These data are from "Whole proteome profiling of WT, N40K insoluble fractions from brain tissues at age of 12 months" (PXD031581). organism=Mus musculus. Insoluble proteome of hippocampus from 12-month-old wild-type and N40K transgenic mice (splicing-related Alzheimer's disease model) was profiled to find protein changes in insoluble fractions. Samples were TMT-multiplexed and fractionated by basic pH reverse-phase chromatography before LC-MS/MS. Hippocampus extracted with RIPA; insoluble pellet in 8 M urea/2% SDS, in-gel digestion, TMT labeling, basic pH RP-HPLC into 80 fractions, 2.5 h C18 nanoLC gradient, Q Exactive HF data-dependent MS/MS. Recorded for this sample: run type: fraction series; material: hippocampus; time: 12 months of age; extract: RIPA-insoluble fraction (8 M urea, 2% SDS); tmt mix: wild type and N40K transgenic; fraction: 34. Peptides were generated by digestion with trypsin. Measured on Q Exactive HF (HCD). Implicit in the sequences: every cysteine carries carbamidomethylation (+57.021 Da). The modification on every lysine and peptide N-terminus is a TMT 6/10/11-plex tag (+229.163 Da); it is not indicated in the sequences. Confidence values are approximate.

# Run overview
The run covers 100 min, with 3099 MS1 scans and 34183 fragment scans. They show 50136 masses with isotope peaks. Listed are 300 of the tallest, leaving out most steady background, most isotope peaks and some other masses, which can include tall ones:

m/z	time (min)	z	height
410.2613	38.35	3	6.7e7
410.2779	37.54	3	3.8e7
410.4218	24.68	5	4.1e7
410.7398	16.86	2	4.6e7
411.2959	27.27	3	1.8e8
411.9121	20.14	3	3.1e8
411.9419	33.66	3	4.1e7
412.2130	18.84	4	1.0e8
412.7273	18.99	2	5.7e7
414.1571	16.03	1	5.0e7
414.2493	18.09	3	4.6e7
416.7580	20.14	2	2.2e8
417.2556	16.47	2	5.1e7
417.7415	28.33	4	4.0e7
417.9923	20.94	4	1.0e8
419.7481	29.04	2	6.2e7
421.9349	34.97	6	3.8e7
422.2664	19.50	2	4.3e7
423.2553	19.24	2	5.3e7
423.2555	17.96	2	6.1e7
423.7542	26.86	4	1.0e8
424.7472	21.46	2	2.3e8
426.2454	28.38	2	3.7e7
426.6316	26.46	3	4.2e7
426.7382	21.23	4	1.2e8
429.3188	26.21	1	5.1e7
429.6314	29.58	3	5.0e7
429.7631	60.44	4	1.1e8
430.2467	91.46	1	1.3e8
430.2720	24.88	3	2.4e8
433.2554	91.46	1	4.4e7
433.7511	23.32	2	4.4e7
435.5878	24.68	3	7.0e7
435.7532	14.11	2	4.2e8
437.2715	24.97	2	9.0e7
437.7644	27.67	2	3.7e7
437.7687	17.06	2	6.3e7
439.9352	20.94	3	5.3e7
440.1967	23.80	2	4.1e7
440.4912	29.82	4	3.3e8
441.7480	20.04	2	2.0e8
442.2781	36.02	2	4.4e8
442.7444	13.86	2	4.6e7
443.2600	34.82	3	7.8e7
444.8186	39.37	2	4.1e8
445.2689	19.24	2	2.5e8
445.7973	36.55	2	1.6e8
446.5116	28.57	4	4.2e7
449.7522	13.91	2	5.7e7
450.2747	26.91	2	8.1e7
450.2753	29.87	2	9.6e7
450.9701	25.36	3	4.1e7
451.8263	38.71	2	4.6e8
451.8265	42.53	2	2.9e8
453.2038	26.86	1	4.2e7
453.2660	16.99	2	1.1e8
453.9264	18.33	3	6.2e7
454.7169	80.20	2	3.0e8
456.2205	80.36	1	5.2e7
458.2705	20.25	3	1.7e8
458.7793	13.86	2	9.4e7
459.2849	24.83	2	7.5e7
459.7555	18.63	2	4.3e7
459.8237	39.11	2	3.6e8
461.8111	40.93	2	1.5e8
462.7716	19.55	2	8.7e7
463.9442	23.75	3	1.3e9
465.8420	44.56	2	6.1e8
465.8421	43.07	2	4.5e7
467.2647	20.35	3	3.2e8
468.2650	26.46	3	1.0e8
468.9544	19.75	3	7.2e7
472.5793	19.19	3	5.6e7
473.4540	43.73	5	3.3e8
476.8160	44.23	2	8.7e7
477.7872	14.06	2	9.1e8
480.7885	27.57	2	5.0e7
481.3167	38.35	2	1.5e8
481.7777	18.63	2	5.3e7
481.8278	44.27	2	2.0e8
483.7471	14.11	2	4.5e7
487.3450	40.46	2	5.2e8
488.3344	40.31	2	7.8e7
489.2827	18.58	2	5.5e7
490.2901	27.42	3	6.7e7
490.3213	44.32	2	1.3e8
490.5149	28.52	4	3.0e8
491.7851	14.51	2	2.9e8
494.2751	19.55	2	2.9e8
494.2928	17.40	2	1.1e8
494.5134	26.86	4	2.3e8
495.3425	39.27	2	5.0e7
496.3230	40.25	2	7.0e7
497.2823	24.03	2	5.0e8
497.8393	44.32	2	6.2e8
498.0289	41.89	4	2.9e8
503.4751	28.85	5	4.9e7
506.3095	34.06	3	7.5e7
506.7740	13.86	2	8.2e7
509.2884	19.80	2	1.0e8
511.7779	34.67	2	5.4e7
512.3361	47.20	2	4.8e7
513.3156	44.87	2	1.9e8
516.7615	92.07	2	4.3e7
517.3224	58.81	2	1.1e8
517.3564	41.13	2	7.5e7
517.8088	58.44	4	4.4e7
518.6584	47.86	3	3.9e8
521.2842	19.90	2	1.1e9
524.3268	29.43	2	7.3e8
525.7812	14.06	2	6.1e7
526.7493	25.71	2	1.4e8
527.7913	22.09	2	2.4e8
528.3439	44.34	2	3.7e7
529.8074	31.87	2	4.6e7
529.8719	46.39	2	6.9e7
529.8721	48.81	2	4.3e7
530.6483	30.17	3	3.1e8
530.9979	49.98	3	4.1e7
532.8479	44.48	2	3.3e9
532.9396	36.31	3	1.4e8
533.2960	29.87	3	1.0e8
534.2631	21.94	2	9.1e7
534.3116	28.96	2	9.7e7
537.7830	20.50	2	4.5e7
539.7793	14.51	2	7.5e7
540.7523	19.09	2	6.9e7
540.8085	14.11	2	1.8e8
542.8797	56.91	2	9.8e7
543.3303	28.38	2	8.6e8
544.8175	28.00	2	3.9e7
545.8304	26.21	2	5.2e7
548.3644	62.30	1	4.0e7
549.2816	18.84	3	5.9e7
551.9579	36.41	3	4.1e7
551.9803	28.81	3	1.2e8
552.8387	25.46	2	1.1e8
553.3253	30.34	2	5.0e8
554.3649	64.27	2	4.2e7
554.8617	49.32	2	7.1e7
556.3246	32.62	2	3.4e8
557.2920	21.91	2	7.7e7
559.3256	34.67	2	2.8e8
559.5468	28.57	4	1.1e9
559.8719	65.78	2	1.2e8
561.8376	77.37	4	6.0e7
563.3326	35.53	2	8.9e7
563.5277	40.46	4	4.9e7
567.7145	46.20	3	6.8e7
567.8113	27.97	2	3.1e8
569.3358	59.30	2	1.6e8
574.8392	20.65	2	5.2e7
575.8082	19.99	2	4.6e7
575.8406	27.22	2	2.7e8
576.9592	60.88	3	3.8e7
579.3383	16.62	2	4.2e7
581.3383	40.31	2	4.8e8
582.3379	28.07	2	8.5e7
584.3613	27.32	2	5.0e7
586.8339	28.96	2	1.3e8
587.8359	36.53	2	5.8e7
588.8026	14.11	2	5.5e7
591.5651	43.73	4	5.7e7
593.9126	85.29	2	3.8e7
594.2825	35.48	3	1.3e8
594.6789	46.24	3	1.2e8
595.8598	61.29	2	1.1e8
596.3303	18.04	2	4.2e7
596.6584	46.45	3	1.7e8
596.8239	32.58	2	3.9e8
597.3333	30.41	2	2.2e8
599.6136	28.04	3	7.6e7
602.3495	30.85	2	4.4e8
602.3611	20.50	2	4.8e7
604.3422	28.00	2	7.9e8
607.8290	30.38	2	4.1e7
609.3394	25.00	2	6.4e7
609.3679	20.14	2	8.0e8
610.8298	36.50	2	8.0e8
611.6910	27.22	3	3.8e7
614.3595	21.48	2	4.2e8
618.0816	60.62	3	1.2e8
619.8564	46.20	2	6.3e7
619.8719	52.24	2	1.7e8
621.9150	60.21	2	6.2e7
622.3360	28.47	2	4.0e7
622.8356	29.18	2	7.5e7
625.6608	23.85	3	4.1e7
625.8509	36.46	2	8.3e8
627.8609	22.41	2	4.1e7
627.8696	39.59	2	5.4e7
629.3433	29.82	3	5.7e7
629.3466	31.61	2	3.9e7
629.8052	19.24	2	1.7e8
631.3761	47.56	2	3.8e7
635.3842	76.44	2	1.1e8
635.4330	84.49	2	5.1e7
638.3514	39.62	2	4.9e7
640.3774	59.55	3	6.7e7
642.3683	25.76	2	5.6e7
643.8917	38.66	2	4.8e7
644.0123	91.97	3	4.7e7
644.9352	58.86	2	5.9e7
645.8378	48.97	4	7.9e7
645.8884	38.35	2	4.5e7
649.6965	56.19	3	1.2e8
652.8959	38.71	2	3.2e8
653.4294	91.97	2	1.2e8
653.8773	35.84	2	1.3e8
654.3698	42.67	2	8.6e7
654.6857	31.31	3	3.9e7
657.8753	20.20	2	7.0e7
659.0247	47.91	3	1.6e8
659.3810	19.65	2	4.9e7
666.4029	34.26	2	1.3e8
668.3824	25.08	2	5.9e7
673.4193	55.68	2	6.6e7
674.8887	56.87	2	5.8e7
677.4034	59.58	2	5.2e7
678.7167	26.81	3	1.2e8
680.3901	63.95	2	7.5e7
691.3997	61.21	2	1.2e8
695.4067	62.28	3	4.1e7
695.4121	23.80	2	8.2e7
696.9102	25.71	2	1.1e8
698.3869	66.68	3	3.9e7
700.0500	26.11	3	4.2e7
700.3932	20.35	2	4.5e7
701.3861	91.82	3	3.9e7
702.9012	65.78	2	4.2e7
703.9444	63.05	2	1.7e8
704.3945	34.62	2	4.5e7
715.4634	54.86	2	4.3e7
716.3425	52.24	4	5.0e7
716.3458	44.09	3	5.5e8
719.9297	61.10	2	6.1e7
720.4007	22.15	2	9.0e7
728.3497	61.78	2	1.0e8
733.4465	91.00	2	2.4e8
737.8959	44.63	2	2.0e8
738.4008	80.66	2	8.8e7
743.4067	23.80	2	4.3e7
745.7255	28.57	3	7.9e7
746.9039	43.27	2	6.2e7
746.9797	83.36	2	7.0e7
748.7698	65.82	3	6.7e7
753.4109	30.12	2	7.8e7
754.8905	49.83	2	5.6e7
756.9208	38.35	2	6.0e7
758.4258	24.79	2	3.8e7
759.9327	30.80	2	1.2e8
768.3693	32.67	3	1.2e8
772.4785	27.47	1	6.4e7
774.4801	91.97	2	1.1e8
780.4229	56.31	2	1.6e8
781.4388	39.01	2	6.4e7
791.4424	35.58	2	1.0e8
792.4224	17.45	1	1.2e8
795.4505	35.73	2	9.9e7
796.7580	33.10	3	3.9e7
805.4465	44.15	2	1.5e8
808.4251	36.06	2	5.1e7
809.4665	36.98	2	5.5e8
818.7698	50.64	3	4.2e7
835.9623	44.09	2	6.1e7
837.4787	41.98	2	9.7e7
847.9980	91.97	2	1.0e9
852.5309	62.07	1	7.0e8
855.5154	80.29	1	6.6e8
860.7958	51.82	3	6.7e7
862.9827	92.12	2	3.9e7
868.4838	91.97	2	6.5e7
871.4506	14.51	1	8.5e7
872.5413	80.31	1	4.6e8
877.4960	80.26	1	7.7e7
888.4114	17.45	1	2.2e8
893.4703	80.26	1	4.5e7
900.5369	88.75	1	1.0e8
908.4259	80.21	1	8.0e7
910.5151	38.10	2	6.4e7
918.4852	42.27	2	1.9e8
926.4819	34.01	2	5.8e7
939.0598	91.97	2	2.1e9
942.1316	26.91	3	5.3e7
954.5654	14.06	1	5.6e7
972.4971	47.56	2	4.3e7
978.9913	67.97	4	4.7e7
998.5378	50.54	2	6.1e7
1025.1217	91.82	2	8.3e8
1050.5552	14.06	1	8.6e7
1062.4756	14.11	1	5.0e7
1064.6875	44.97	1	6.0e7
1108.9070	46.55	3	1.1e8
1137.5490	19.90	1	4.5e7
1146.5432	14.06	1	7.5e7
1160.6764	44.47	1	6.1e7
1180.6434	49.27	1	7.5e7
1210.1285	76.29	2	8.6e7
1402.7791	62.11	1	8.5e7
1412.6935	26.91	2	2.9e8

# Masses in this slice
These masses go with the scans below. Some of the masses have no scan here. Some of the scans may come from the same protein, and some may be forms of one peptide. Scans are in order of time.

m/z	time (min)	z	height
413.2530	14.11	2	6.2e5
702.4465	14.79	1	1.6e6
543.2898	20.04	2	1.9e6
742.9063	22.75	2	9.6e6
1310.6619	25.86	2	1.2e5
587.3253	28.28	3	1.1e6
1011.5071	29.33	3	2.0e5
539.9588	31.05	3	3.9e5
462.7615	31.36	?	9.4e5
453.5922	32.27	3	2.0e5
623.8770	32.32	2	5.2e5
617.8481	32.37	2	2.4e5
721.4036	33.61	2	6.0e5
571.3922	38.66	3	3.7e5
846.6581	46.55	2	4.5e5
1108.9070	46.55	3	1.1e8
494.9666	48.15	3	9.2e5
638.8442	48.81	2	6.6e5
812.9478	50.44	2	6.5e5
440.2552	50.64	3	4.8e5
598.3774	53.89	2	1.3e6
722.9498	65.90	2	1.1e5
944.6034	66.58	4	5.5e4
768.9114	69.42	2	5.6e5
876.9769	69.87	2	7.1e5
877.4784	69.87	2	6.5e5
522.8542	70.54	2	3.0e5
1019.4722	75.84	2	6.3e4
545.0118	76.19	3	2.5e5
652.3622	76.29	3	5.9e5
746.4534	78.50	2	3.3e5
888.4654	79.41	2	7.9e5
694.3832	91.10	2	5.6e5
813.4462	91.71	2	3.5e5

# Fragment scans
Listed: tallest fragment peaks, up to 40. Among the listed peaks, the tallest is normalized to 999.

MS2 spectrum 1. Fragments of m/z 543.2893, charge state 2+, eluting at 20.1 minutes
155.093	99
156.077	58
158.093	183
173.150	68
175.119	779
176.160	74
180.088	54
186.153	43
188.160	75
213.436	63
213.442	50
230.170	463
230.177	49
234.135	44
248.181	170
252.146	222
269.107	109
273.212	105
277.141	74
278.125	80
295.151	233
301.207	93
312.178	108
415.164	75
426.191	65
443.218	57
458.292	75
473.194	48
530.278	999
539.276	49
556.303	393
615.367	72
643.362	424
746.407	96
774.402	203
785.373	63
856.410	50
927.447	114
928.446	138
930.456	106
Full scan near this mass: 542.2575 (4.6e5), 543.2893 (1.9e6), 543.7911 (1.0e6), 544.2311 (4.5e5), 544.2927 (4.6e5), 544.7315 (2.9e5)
First choice: AGGDLMHR, confident
Matched peaks: 158.093 -> y1-NH3+, 175.119 -> y1+, 230.170 -> cleaved tag, 269.107 -> MH internal, 273.212 -> a1+, 295.151 -> y2-NH3+, 301.207 -> b1+, 312.178 -> y2+, 426.191 -> y3-NH3+, 443.218 -> y3+, 530.278 -> b4+, 539.276 -> y4-NH3+, 556.303 -> y4+, 615.367 -> a5+, 643.362 -> b5+, 746.407 -> a6+, 774.402 -> b6+, 785.373 -> y7+

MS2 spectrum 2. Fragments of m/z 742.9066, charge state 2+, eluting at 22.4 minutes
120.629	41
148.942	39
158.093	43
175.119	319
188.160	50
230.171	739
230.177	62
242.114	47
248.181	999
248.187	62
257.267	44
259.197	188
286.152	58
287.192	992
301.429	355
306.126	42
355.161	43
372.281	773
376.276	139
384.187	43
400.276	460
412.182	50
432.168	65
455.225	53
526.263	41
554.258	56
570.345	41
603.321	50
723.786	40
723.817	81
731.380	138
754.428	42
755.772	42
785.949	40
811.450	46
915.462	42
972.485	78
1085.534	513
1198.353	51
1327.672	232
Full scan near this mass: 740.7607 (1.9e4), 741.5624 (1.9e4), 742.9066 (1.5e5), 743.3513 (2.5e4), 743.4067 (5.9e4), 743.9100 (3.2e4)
First choice: GIP(ox)GP(ox)AGAAGATGAR, likely
Matched peaks: 158.093 -> y1-NH3+, 175.119 -> y1+, 230.171 -> cleaved tag, 242.114 -> GP(ox)A internal, 259.197 -> a1+, 286.152 -> y3-NH3+, 287.192 -> b1+, 355.161 -> P(ox)GP(ox)A internal, 372.281 -> a2+, 384.187 -> P(ox)AGAA internal, 400.276 -> b2+, 412.182 -> P(ox)GP(ox)AG internal, 570.345 -> b4+, 603.321 -> y7+, 731.380 -> y9+, 754.428 -> b6+, 811.450 -> b7+, 915.462 -> y11+, 972.485 -> y12+, 1085.534 -> y13+

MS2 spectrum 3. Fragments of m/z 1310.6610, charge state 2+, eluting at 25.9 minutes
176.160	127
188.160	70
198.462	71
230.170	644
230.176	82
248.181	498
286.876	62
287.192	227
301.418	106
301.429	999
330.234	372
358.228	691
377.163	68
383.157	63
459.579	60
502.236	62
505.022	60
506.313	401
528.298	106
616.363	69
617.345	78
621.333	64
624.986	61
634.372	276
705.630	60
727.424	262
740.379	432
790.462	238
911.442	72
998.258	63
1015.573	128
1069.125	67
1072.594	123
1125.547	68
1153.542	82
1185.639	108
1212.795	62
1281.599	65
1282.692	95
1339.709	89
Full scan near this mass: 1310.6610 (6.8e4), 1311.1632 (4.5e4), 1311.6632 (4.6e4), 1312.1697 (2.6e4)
First choice: no confident match

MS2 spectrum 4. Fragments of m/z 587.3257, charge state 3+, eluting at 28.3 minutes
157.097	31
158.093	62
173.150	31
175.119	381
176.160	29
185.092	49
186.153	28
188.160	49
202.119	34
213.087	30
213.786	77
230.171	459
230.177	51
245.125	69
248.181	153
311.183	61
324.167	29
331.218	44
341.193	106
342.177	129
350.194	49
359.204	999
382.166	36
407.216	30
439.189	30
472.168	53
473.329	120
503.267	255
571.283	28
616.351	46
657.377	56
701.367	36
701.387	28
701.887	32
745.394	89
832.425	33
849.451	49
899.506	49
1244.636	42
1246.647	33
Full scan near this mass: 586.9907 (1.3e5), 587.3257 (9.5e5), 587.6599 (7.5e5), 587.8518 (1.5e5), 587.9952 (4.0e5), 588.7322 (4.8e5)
First choice: TGDLESKPDPSR, confident
Matched peaks: 157.097 -> PS-CO internal, 158.093 -> y1-NH3+, 175.119 -> y1+, 185.092 -> PS internal, 213.087 -> PD internal, 230.171 -> cleaved tag, 245.125 -> y2-NH3+, 331.218 -> b1+, 341.193 -> y3-H2O+, 342.177 -> y3-NH3+, 359.204 -> y3+, 503.267 -> b3+, 571.283 -> y5+, 616.351 -> b4+, 657.377 -> SKPD internal, 701.387 -> b9++, 701.887 -> b9++ isotope, 745.394 -> b5+, 832.425 -> b6+

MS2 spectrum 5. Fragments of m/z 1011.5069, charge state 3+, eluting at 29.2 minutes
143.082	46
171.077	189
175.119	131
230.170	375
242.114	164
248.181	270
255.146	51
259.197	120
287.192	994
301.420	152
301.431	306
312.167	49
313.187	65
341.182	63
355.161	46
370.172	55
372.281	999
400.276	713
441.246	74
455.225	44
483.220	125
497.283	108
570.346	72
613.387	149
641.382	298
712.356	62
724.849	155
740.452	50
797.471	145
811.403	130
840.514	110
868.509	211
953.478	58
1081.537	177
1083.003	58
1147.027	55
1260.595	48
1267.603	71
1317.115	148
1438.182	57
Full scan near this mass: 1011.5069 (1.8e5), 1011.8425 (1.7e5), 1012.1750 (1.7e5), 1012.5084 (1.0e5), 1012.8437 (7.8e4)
First choice: GIP(ox)GAVGAP(ox)GP(ox)AGASGDRGEAGAAGP(ox)SGPAGPR, unlikely
Matched peaks: 143.082 -> AA internal, 171.077 -> P(ox)G internal, 175.119 -> y1+, 230.170 -> cleaved tag, 242.114 -> P(ox)GA internal, 255.146 -> y2-NH3+, 259.197 -> a1+, 287.192 -> b1+, 312.167 -> y3-NH3+, 341.182 -> P(ox)GAV internal, 355.161 -> AP(ox)GP(ox) internal, 372.281 -> a2+, 400.276 -> b2+, 483.220 -> P(ox)GP(ox)AGA internal, 497.283 -> y5+, 570.346 -> b4+, 613.387 -> a5+, 641.382 -> b5+, 712.356 -> y16++, 740.452 -> b6+, 797.471 -> b7+, 811.403 -> y9+, 840.514 -> a8+, 868.509 -> b8+, 953.478 -> y11+, 1081.537 -> y13+, 1083.003 -> y25++, 1147.027 -> y27++, 1260.595 -> y30++, 1267.603 -> y15+, 1317.115 -> y31++

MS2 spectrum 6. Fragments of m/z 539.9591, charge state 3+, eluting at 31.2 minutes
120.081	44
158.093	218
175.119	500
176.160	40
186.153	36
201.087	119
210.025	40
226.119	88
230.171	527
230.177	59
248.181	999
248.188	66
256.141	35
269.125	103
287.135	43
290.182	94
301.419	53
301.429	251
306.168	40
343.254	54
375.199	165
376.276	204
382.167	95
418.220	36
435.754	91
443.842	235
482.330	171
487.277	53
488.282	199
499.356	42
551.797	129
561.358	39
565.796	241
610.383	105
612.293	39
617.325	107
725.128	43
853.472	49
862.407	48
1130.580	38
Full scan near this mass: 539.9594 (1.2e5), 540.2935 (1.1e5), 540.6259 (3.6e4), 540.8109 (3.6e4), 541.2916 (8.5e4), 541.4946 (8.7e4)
First choice: LRQENMELAER, confident
Matched peaks: 158.093 -> y1-NH3+, 175.119 -> y1+, 230.171 -> cleaved tag, 287.135 -> y2-NH3+, 343.254 -> b1+, 375.199 -> y3+, 435.754 -> b5++, 482.330 -> b2-NH3+, 488.282 -> y4+, 499.356 -> b2+, 565.796 -> b7++, 610.383 -> b3-NH3+, 617.325 -> y5+, 853.472 -> b5-NH3+, 862.407 -> y7+, 1130.580 -> b7+

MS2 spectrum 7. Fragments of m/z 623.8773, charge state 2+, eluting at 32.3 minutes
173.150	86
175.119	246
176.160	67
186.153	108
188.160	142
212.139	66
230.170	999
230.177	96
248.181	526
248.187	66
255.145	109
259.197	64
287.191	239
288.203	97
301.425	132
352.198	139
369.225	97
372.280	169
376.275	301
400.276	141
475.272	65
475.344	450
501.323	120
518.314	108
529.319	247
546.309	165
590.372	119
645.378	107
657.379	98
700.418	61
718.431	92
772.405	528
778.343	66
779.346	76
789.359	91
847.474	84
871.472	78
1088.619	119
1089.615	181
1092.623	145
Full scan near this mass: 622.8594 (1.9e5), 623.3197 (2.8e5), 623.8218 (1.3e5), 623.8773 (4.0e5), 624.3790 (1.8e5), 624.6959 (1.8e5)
First choice: GLEQDVK, confident
Matched peaks: 230.170 -> cleaved tag, 259.197 -> a1+, 287.191 -> b1+, 372.280 -> a2+, 376.275 -> y1+, 400.276 -> b2+, 475.344 -> y2+, 501.323 -> a3+, 529.319 -> b3+, 590.372 -> y3+, 657.379 -> b4+, 700.418 -> y4-H2O+, 718.431 -> y4+, 772.405 -> b5+, 847.474 -> y5+, 871.472 -> b6+

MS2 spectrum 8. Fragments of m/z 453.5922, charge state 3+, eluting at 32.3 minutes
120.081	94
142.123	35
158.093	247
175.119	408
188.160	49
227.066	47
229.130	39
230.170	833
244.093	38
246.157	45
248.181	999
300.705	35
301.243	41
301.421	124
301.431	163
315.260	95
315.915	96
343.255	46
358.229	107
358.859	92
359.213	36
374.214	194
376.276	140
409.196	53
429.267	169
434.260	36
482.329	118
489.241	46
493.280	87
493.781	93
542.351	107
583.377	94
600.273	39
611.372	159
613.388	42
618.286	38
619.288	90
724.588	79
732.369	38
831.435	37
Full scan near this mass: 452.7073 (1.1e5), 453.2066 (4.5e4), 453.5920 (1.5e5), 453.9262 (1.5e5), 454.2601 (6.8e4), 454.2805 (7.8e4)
First choice: LRELEDQAR, confident
Matched peaks: 158.093 -> y1-NH3+, 175.119 -> y1+, 229.130 -> y2-NH3+, 230.170 -> cleaved tag, 246.157 -> y2+, 315.260 -> a1+, 343.255 -> b1+, 374.214 -> y3+, 482.329 -> b2-NH3+, 489.241 -> y4+, 493.280 -> b6++, 493.781 -> b6++ isotope, 600.273 -> y5-H2O+, 611.372 -> b3-NH3+, 618.286 -> y5+

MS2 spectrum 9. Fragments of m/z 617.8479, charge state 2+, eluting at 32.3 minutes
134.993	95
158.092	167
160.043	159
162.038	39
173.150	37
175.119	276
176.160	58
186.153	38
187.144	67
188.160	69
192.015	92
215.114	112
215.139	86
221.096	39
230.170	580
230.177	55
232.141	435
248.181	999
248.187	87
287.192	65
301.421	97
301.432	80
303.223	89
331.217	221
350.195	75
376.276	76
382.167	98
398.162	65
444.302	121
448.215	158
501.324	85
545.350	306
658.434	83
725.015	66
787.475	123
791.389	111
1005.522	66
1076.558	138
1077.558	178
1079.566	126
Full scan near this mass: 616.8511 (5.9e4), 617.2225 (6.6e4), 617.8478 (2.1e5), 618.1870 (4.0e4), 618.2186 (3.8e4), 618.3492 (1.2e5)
First choice: TITIESEGR, confident
Matched peaks: 158.092 -> y1-NH3+, 175.119 -> y1+, 215.114 -> y2-NH3+, 230.170 -> cleaved tag, 232.141 -> y2+, 303.223 -> a1+, 331.217 -> b1+, 444.302 -> b2+, 448.215 -> y4+, 545.350 -> b3+, 658.434 -> b4+, 787.475 -> b5+, 791.389 -> y7+

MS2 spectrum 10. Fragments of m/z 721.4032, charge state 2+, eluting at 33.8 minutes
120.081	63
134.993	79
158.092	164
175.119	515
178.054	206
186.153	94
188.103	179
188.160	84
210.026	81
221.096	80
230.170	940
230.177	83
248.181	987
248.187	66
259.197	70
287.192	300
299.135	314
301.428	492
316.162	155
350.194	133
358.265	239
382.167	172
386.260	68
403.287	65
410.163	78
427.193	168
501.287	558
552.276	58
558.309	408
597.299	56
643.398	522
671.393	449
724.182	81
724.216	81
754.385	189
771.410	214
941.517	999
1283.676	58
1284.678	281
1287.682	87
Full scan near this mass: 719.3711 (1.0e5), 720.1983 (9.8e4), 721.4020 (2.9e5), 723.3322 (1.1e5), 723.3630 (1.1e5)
First choice: GVDGLP(ox)GQQGLR, likely
Matched peaks: 158.092 -> y1-NH3+, 175.119 -> y1+, 230.170 -> cleaved tag, 259.197 -> a1+, 287.192 -> b1+, 299.135 -> P(ox)GQ internal, 358.265 -> a2+, 386.260 -> b2+, 427.193 -> P(ox)GQQ internal, 501.287 -> b3+, 558.309 -> b4+, 597.299 -> P(ox)GQQGL internal, 643.398 -> a5+, 671.393 -> b5+, 754.385 -> y7-NH3+, 771.410 -> y7+, 941.517 -> y9+

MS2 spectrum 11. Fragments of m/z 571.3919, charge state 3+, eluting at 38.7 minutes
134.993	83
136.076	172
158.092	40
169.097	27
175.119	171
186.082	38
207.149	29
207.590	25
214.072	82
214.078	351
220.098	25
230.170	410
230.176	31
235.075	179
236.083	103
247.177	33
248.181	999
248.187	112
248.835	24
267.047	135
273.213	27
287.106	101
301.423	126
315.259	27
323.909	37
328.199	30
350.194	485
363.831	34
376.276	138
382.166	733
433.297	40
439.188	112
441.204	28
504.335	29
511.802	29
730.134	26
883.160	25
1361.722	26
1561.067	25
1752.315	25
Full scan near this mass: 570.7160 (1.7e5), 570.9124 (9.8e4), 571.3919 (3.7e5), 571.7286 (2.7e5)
First choice: unknown

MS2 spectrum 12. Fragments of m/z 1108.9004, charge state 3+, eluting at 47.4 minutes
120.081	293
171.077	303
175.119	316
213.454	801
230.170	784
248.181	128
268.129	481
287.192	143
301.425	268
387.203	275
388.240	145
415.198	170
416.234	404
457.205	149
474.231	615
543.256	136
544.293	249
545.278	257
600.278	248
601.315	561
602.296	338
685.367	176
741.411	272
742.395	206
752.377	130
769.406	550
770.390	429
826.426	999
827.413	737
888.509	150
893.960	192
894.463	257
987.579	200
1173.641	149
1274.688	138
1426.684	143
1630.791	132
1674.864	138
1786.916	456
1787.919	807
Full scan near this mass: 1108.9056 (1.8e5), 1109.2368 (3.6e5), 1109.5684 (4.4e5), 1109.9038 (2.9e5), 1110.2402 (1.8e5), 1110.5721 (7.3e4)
First choice: GEQGPAGPP(ox)GFQGLP(ox)GPSGTTGEVGKP(ox)GER, unlikely
Matched peaks: 120.081 -> imm F, 171.077 -> P(ox)G internal, 175.119 -> y1+, 230.170 -> cleaved tag, 268.129 -> GPP(ox) internal, 287.192 -> b1+, 388.240 -> a2+, 415.198 -> PP(ox)GF internal, 416.234 -> b2+, 457.205 -> y4-NH3+, 474.231 -> y4+, 543.256 -> PP(ox)GFQ internal, 544.293 -> b3+, 600.278 -> PP(ox)GFQG internal, 601.315 -> b4+, 741.411 -> a6+, 752.377 -> b6-NH3+, 769.406 -> b6+, 826.426 -> b7+, 888.509 -> y6+, 893.960 -> y16++, 894.463 -> y16++ isotope, 987.579 -> y7+, 1173.641 -> y9+, 1274.688 -> y10+, 1786.916 -> y16+, 1787.919 -> y16+ isotope

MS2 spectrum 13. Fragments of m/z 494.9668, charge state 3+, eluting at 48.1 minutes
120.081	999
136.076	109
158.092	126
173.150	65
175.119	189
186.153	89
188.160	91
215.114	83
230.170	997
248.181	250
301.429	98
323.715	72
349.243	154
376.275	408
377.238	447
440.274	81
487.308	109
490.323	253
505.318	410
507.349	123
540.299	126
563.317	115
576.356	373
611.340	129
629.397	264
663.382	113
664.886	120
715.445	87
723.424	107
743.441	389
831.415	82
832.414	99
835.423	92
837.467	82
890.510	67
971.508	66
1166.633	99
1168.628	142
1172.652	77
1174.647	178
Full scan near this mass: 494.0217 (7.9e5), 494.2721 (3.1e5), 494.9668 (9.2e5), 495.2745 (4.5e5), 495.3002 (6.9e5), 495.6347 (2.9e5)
First choice: FIRNFAEK, confident
Matched peaks: 120.081 -> imm F, 230.170 -> cleaved tag, 323.715 -> b3++, 349.243 -> a1+, 376.275 -> y1+, 377.238 -> b1+, 487.308 -> y2-H2O+, 490.323 -> b2+, 505.318 -> y2+, 576.356 -> y3+, 629.397 -> b3-NH3+, 723.424 -> y4+, 743.441 -> b4-NH3+, 837.467 -> y5+, 890.510 -> b5-NH3+

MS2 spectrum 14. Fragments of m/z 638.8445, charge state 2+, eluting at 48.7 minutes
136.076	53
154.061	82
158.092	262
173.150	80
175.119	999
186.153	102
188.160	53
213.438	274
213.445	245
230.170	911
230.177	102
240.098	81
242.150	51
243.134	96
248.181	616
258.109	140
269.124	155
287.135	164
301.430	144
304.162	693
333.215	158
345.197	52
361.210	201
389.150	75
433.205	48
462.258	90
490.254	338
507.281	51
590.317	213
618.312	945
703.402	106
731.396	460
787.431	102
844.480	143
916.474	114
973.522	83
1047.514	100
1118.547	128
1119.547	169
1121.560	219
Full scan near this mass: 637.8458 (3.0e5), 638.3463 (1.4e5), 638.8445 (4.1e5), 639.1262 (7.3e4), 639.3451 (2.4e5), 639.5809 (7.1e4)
First choice: MEQILEER, confident
Matched peaks: 158.092 -> y1-NH3+, 175.119 -> y1+, 230.170 -> cleaved tag, 240.098 -> EQ-H2O internal, 242.150 -> QI internal, 243.134 -> LE internal, 258.109 -> EQ internal, 287.135 -> y2-NH3+, 304.162 -> y2+, 333.215 -> a1+, 361.210 -> b1+, 433.205 -> y3+, 462.258 -> a2+, 490.254 -> b2+, 590.317 -> a3+, 618.312 -> b3+, 703.402 -> a4+, 731.396 -> b4+, 787.431 -> y6+, 844.480 -> b5+, 916.474 -> y7+, 973.522 -> b6+

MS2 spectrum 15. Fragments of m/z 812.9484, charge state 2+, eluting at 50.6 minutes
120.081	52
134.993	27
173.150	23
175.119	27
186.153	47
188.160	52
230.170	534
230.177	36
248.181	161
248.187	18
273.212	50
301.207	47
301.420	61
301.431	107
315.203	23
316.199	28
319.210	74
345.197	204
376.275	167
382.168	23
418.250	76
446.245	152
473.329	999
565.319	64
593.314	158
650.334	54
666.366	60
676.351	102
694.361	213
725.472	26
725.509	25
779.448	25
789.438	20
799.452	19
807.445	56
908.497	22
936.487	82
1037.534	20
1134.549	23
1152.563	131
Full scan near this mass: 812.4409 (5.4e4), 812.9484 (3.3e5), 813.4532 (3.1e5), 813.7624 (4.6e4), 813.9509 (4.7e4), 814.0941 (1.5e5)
First choice: DTFTIETDPK, confident
Matched peaks: 120.081 -> imm F, 230.170 -> cleaved tag, 345.197 -> b1+, 376.275 -> y1+, 418.250 -> a2+, 446.245 -> b2+, 473.329 -> y2+, 565.319 -> a3+, 593.314 -> b3+, 666.366 -> a4+, 676.351 -> b4-H2O+, 694.361 -> b4+, 779.448 -> a5+, 789.438 -> b5-H2O+, 807.445 -> b5+, 908.497 -> a6+, 936.487 -> b6+, 1037.534 -> b7+, 1134.549 -> b8-H2O+, 1152.563 -> b8+

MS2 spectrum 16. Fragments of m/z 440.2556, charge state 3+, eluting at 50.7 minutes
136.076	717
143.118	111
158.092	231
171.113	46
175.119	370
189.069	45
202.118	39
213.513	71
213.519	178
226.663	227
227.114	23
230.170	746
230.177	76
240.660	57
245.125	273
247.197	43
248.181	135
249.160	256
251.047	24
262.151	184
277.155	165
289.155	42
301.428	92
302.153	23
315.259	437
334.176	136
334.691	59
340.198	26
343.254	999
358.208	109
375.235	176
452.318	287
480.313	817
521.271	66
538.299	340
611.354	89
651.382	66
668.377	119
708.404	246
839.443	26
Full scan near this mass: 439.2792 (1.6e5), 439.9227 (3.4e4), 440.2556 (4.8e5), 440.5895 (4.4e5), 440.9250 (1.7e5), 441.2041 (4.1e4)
First choice: LHMGIYLSR, confident
Matched peaks: 136.076 -> imm Y, 143.118 -> GI-CO internal, 158.092 -> y1-NH3+, 171.113 -> GI internal, 175.119 -> y1+, 189.069 -> MG internal, 230.170 -> cleaved tag, 240.660 -> b2++, 245.125 -> y2-NH3+, 249.160 -> IY-CO internal, 262.151 -> y2+, 277.155 -> IY internal, 302.153 -> MGI internal, 315.259 -> a1+, 334.176 -> GIY internal, 334.691 -> b4++, 343.254 -> b1+, 358.208 -> y3-NH3+, 375.235 -> y3+, 452.318 -> a2+, 480.313 -> b2+, 521.271 -> y4-NH3+, 538.299 -> y4+, 611.354 -> b3+, 651.382 -> y5+, 668.377 -> b4+, 708.404 -> y6+, 839.443 -> y7+

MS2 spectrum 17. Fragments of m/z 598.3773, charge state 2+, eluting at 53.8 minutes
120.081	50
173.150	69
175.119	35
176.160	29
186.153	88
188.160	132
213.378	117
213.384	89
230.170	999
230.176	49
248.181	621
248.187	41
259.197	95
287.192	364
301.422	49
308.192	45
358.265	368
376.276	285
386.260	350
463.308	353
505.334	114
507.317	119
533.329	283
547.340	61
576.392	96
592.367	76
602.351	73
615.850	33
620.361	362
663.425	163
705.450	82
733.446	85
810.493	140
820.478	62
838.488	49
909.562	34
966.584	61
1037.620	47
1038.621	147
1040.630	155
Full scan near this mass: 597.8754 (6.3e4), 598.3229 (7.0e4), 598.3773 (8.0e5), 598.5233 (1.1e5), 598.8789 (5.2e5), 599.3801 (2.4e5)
First choice: GVFSISK, confident
Matched peaks: 120.081 -> imm F, 230.170 -> cleaved tag, 259.197 -> a1+, 287.192 -> b1+, 358.265 -> a2+, 376.276 -> y1+, 386.260 -> b2+, 463.308 -> y2+, 505.334 -> a3+, 533.329 -> b3+, 576.392 -> y3+, 592.367 -> a4+, 602.351 -> b4-H2O+, 620.361 -> b4+, 663.425 -> y4+, 705.450 -> a5+, 733.446 -> b5+, 810.493 -> y5+, 820.478 -> b6+, 909.562 -> y6+

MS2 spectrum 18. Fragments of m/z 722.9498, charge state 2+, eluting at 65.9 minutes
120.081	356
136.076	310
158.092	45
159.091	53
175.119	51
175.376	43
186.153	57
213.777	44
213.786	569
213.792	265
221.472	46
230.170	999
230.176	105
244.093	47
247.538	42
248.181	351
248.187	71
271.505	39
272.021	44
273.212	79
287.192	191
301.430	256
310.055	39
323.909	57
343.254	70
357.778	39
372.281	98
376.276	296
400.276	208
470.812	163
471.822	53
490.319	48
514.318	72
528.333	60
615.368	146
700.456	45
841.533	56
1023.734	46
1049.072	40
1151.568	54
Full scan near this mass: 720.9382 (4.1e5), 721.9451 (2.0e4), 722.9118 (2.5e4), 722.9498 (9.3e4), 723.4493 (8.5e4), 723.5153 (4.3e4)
First choice: GIQSLLNGGK, confident
Matched peaks: 230.170 -> cleaved tag, 287.192 -> b1+, 372.281 -> a2+, 376.276 -> y1+, 400.276 -> b2+, 490.319 -> y3+, 528.333 -> b3+, 615.368 -> b4+, 841.533 -> b6+

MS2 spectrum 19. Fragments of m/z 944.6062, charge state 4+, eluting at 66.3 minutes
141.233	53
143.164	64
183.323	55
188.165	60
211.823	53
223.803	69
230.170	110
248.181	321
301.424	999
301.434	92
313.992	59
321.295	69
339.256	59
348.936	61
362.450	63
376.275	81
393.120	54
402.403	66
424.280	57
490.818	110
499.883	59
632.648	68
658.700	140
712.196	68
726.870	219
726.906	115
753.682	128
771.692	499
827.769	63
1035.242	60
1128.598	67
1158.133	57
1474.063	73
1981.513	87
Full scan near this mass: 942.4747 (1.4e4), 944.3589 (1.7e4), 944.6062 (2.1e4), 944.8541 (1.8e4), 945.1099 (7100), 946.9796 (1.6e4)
First choice: unidentified

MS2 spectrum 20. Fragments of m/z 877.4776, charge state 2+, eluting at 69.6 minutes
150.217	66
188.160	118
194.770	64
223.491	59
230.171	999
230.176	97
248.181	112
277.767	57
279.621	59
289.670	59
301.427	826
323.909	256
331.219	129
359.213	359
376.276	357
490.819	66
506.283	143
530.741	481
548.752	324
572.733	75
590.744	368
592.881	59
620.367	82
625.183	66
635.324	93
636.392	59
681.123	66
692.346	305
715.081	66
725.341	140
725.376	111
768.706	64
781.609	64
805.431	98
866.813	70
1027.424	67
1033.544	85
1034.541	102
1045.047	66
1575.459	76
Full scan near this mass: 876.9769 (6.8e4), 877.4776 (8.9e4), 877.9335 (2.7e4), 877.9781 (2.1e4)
First choice: EFEGILDTGADK via the M+1 peak, confident
Matched peaks: 230.171 -> cleaved tag, 331.219 -> a1+, 359.213 -> b1+, 376.276 -> y1+, 506.283 -> b2+, 635.324 -> b3+, 692.346 -> b4+, 805.431 -> b5+, 1033.544 -> b7+, 1034.541 -> b7+ isotope

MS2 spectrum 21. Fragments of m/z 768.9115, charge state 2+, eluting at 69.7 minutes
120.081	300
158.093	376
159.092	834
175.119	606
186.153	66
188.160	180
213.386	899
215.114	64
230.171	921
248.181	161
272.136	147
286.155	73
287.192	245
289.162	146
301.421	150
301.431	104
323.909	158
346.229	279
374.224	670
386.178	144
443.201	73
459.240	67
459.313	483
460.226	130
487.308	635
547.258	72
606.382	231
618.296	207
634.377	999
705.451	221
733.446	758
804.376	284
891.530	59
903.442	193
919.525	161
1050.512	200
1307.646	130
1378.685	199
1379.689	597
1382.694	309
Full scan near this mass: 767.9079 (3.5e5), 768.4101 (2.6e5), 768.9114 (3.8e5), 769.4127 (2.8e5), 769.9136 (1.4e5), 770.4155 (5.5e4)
First choice: GSIFVWASGNGGR, confident
Matched peaks: 120.081 -> imm F, 158.093 -> y1-NH3+, 159.092 -> imm W, 175.119 -> y1+, 215.114 -> y2-NH3+, 230.171 -> cleaved tag, 272.136 -> y3-NH3+, 286.155 -> VW internal, 287.192 -> b1+, 289.162 -> y3+, 346.229 -> a2+, 374.224 -> b2+, 386.178 -> y4-NH3+, 443.201 -> y5-NH3+, 459.313 -> a3+, 460.226 -> y5+, 487.308 -> b3+, 547.258 -> y6+, 606.382 -> a4+, 618.296 -> y7+, 634.377 -> b4+, 705.451 -> a5+, 733.446 -> b5+, 804.376 -> y8+, 891.530 -> a6+, 903.442 -> y9+, 919.525 -> b6+, 1050.512 -> y10+

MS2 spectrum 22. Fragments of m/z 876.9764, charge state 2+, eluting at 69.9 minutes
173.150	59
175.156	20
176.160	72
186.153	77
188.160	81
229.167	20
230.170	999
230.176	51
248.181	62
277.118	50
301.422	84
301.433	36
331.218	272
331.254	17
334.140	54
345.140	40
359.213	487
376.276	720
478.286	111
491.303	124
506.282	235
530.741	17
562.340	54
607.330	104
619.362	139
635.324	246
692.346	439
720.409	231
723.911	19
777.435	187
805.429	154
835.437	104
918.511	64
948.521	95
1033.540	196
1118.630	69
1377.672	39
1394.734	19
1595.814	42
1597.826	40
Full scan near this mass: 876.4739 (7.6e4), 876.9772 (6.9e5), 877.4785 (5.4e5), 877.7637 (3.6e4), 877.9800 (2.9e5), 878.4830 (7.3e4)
First choice: EFEGILDTGADK, confident
Matched peaks: 230.170 -> cleaved tag, 277.118 -> FE internal, 331.218 -> a1+, 334.140 -> FEG internal, 345.140 -> DTGA internal, 359.213 -> b1+, 376.276 -> y1+, 478.286 -> a2+, 491.303 -> y2+, 506.282 -> b2+, 562.340 -> y3+, 607.330 -> a3+, 619.362 -> y4+, 635.324 -> b3+, 692.346 -> b4+, 720.409 -> y5+, 777.435 -> a5+, 805.429 -> b5+, 835.437 -> y6+, 918.511 -> b6+, 948.521 -> y7+, 1033.540 -> b7+, 1118.630 -> y9+, 1377.672 -> b11+, 1394.734 -> y11+

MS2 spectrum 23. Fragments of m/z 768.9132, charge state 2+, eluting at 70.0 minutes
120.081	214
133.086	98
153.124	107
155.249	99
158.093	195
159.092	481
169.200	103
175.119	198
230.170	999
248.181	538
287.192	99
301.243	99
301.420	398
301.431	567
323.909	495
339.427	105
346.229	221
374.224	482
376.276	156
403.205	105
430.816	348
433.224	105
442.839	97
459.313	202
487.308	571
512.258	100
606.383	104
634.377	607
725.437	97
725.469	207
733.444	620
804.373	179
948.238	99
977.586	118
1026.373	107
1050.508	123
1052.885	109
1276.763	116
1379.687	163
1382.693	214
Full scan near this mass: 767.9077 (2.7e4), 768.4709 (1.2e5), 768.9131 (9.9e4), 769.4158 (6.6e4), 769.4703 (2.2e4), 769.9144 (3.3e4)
The same precursor as scan 21 and at about the same time. The peaks in common include that scan's b1+, b2+, b3+, b4+, b5+, y1+, y8+ and y10+.
First choice: GSIFVWASGNGGR, confident
Matched peaks: 120.081 -> imm F, 158.093 -> y1-NH3+, 159.092 -> imm W, 175.119 -> y1+, 230.170 -> cleaved tag, 287.192 -> b1+, 346.229 -> a2+, 374.224 -> b2+, 403.205 -> y4+, 433.224 -> FVW internal, 459.313 -> a3+, 487.308 -> b3+, 606.383 -> a4+, 634.377 -> b4+, 733.444 -> b5+, 804.373 -> y8+, 1050.508 -> y10+

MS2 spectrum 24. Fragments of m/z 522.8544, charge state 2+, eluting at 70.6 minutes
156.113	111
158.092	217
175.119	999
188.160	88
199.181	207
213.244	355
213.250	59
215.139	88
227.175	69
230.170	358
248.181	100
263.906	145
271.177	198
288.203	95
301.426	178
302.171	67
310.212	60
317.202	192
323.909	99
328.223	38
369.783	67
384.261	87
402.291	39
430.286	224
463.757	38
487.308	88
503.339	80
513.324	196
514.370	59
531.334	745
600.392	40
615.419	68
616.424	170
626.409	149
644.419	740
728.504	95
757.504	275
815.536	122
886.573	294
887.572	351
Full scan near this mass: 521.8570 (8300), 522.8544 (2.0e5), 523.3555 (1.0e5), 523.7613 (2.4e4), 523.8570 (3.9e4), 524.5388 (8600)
First choice: SLTLLIR, confident
Matched peaks: 158.092 -> y1-NH3+, 175.119 -> y1+, 199.181 -> LL-CO internal, 215.139 -> LT internal, 227.175 -> LL internal, 230.170 -> cleaved tag, 271.177 -> y2-NH3+, 288.203 -> y2+, 310.212 -> LTL-H2O internal, 317.202 -> b1+, 328.223 -> LTL internal, 384.261 -> y3-NH3+, 402.291 -> a2+, 430.286 -> b2+, 503.339 -> a3+, 513.324 -> b3-H2O+, 514.370 -> y4+, 531.334 -> b3+, 615.419 -> y5+, 616.424 -> a4+, 626.409 -> b4-H2O+, 644.419 -> b4+, 728.504 -> y6+, 757.504 -> b5+

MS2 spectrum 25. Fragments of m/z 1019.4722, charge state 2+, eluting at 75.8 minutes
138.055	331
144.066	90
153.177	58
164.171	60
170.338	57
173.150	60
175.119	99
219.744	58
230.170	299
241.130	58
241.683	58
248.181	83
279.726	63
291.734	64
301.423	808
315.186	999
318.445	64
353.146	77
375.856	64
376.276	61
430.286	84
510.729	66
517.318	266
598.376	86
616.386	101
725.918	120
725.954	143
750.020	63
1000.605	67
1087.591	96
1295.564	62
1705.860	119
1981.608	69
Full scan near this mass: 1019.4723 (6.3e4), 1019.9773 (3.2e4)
First choice: no reliable match

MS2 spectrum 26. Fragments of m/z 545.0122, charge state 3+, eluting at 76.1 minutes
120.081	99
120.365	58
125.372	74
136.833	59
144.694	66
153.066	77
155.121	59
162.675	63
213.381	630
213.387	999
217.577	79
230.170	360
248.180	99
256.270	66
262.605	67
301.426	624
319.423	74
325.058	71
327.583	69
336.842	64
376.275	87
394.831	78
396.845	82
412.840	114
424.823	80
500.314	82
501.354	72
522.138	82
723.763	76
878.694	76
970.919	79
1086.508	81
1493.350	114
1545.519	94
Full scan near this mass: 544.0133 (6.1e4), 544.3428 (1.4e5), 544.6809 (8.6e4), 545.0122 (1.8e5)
First choice: unassigned

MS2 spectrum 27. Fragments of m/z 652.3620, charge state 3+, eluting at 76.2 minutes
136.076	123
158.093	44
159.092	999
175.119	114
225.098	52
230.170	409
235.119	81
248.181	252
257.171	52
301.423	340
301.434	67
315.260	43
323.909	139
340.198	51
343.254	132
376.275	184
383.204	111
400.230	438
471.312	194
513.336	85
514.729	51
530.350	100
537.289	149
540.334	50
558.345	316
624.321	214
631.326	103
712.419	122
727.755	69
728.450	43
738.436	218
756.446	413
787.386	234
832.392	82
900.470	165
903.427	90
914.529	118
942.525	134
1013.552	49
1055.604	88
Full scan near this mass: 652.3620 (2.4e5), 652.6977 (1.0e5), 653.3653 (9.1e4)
First choice: LQSPTWLLYSHPAGR, confident
Matched peaks: 136.076 -> imm Y, 158.093 -> y1-NH3+, 159.092 -> imm W, 175.119 -> y1+, 225.098 -> SH internal, 230.170 -> cleaved tag, 235.119 -> HP internal, 315.260 -> a1+, 343.254 -> b1+, 383.204 -> y4-NH3+, 400.230 -> y4+, 471.312 -> b2+, 530.350 -> a3+, 537.289 -> y5+, 540.334 -> b3-H2O+, 558.345 -> b3+, 624.321 -> y6+, 728.450 -> a5+, 738.436 -> b5-H2O+, 756.446 -> b5+, 787.386 -> y7+, 900.470 -> y8+, 914.529 -> a6+, 942.525 -> b6+, 1013.552 -> y9+, 1055.604 -> b7+

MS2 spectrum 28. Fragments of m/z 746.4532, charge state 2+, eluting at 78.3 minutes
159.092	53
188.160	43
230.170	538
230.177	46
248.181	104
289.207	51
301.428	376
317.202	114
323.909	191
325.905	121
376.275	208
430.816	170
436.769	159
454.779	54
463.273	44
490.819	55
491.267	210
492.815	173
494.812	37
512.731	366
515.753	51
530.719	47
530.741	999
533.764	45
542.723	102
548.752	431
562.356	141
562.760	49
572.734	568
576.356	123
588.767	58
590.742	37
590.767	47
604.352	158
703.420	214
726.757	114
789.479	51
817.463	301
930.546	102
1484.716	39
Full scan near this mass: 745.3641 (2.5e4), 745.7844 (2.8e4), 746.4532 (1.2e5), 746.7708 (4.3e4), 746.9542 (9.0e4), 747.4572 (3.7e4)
First choice: SSSLVNLWK, confident
Matched peaks: 159.092 -> imm W, 230.170 -> cleaved tag, 289.207 -> a1+, 317.202 -> b1+, 376.275 -> y1+, 463.273 -> a3+, 491.267 -> b3+, 562.356 -> y2+, 576.356 -> a4+, 604.352 -> b4+, 703.420 -> b5+, 789.479 -> y4+, 817.463 -> b6+, 930.546 -> b7+

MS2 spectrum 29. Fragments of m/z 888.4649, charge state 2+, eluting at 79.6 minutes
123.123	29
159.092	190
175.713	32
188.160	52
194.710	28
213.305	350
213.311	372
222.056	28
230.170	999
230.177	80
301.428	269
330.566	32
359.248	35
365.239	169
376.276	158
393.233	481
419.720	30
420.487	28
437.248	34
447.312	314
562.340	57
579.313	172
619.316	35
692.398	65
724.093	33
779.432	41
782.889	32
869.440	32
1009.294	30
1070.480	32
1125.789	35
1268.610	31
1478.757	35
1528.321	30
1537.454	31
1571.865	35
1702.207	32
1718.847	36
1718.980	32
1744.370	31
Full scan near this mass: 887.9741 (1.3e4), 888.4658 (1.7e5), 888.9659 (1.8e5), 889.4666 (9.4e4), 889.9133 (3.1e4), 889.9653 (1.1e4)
First choice: YWLSQCFDAK, confident
Matched peaks: 159.092 -> imm W, 230.170 -> cleaved tag, 359.248 -> y1-NH3+, 365.239 -> a1+, 376.276 -> y1+, 393.233 -> b1+, 447.312 -> y2+, 562.340 -> y3+, 579.313 -> b2+, 692.398 -> b3+, 779.432 -> b4+, 869.440 -> y5+

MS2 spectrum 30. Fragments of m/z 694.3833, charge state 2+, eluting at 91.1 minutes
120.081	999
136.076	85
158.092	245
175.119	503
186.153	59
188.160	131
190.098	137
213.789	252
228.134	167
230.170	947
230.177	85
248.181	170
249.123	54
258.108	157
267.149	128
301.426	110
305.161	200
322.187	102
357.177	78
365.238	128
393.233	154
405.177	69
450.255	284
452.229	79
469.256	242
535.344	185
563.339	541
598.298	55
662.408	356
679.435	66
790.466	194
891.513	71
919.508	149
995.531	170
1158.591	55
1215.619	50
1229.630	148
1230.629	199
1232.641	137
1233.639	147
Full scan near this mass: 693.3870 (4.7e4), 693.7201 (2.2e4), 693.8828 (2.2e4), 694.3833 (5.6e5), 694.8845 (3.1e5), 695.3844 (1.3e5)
First choice: YGIVQEFFR, confident
Matched peaks: 120.081 -> imm F, 136.076 -> imm Y, 158.092 -> y1-NH3+, 175.119 -> y1+, 228.134 -> VQ internal, 230.170 -> cleaved tag, 258.108 -> QE internal, 305.161 -> y2-NH3+, 322.187 -> y2+, 357.177 -> VQE internal, 365.238 -> a1+, 393.233 -> b1+, 405.177 -> QEF internal, 450.255 -> b2+, 452.229 -> y3-NH3+, 469.256 -> y3+, 535.344 -> a3+, 563.339 -> b3+, 598.298 -> y4+, 662.408 -> b4+, 790.466 -> b5+, 891.513 -> a6+, 919.508 -> b6+, 995.531 -> y8+

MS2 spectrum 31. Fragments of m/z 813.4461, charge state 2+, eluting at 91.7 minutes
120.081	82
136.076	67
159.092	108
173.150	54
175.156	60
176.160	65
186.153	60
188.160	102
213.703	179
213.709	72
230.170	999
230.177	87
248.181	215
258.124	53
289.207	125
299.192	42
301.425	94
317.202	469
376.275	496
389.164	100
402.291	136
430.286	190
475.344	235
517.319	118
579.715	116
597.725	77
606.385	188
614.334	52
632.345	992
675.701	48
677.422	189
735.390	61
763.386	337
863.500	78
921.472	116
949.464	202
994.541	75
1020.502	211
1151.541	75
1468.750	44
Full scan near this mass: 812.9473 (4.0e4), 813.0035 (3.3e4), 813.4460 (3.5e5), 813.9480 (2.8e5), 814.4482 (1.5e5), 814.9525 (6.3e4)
First choice: SISDMWAMVK, confident
Matched peaks: 159.092 -> imm W, 230.170 -> cleaved tag, 258.124 -> WA internal, 289.207 -> a1+, 317.202 -> b1+, 376.275 -> y1+, 389.164 -> MWA internal, 402.291 -> a2+, 430.286 -> b2+, 475.344 -> y2+, 517.319 -> b3+, 606.385 -> y3+, 614.334 -> b4-H2O+, 632.345 -> b4+, 677.422 -> y4+, 735.390 -> a5+, 763.386 -> b5+, 863.500 -> y5+, 921.472 -> a6+, 949.464 -> b6+, 994.541 -> y6+, 1020.502 -> b7+, 1151.541 -> b8+

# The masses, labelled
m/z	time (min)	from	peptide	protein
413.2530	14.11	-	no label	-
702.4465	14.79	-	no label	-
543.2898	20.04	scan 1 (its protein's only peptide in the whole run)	AGGDLMHR	Dgkz (rests on one peptide)
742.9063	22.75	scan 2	GIP(ox)GP(ox)AGAAGATGAR (uncertain)	Col1a2, if the peptide is right
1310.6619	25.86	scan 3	no label	-
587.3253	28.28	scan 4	TGDLESKPDPSR	Mtcl2
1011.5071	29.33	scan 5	GIP(ox)GAVGAP(ox)GP(ox)AGASGDRGEAGAAGP(ox)SGPAGPR (only a guess)	Col1a2, if the peptide is right
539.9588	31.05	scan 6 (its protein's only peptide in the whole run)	LRQENMELAER	Txlna (rests on one peptide)
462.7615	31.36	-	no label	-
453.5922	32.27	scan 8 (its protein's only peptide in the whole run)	LRELEDQAR	Kank3 (rests on one peptide)
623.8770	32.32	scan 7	GLEQDVK	Mtcl2
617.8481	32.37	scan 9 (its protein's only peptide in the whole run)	TITIESEGR	Chd9 (rests on one peptide)
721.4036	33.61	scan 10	GVDGLP(ox)GQQGLR (uncertain)	Col4a6, if the peptide is right
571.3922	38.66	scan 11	no label	-
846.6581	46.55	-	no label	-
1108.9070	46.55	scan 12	GEQGPAGPP(ox)GFQGLP(ox)GPSGTTGEVGKP(ox)GER (only a guess)	Col1a2, if the peptide is right
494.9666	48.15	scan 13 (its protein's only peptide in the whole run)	FIRNFAEK	Atp5mg (rests on one peptide)
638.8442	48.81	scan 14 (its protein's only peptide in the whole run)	MEQILEER	Ccdc33 (rests on one peptide)
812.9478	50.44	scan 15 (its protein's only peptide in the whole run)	DTFTIETDPK	Cdh5 (rests on one peptide)
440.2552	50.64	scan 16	LHMGIYLSR	Neu4
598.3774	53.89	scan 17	GVFSISK	gag
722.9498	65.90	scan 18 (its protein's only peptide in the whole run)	GIQSLLNGGK	Heatr6 (rests on one peptide)
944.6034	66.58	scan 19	no label	-
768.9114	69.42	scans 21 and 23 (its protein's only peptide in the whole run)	GSIFVWASGNGGR	Pcsk1 (or a close relative) (rests on one peptide)
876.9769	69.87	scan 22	EFEGILDTGADK	gag
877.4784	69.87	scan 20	EFEGILDTGADK via the M+1 peak	gag
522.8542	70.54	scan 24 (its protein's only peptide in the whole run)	SLTLLIR	Snx14 (rests on one peptide)
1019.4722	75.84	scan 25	no label	-
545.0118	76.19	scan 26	no label	-
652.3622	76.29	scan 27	LQSPTWLLYSHPAGR	Neu4
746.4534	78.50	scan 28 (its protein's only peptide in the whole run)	SSSLVNLWK	Grm5 (rests on one peptide)
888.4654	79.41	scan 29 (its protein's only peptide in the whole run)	YWLSQCFDAK	Ubash3b (rests on one peptide)
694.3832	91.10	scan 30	YGIVQEFFR	Mtcl2
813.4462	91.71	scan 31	SISDMWAMVK	Nup93

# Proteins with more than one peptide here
- Scans 4, 7 and 30: 3 peptides of Microtubule cross-linking factor 2 (Mtcl2, E1U8D0). These scans cover residues 296-302, 788-799 and 1520-1528 of its 1654 residues.
- Scans 16 and 27: 2 peptides of Sialidase-4 (Neu4, Q8BZL1). These scans cover residues 366-380 and 384-392 of its 478 residues.
- Scans 17, 20 and 22: 2 peptides of human endogenous retrovirus K endopeptidase (gag, Q61213). These scans cover residues 628-634 and 689-700 of its 827 residues.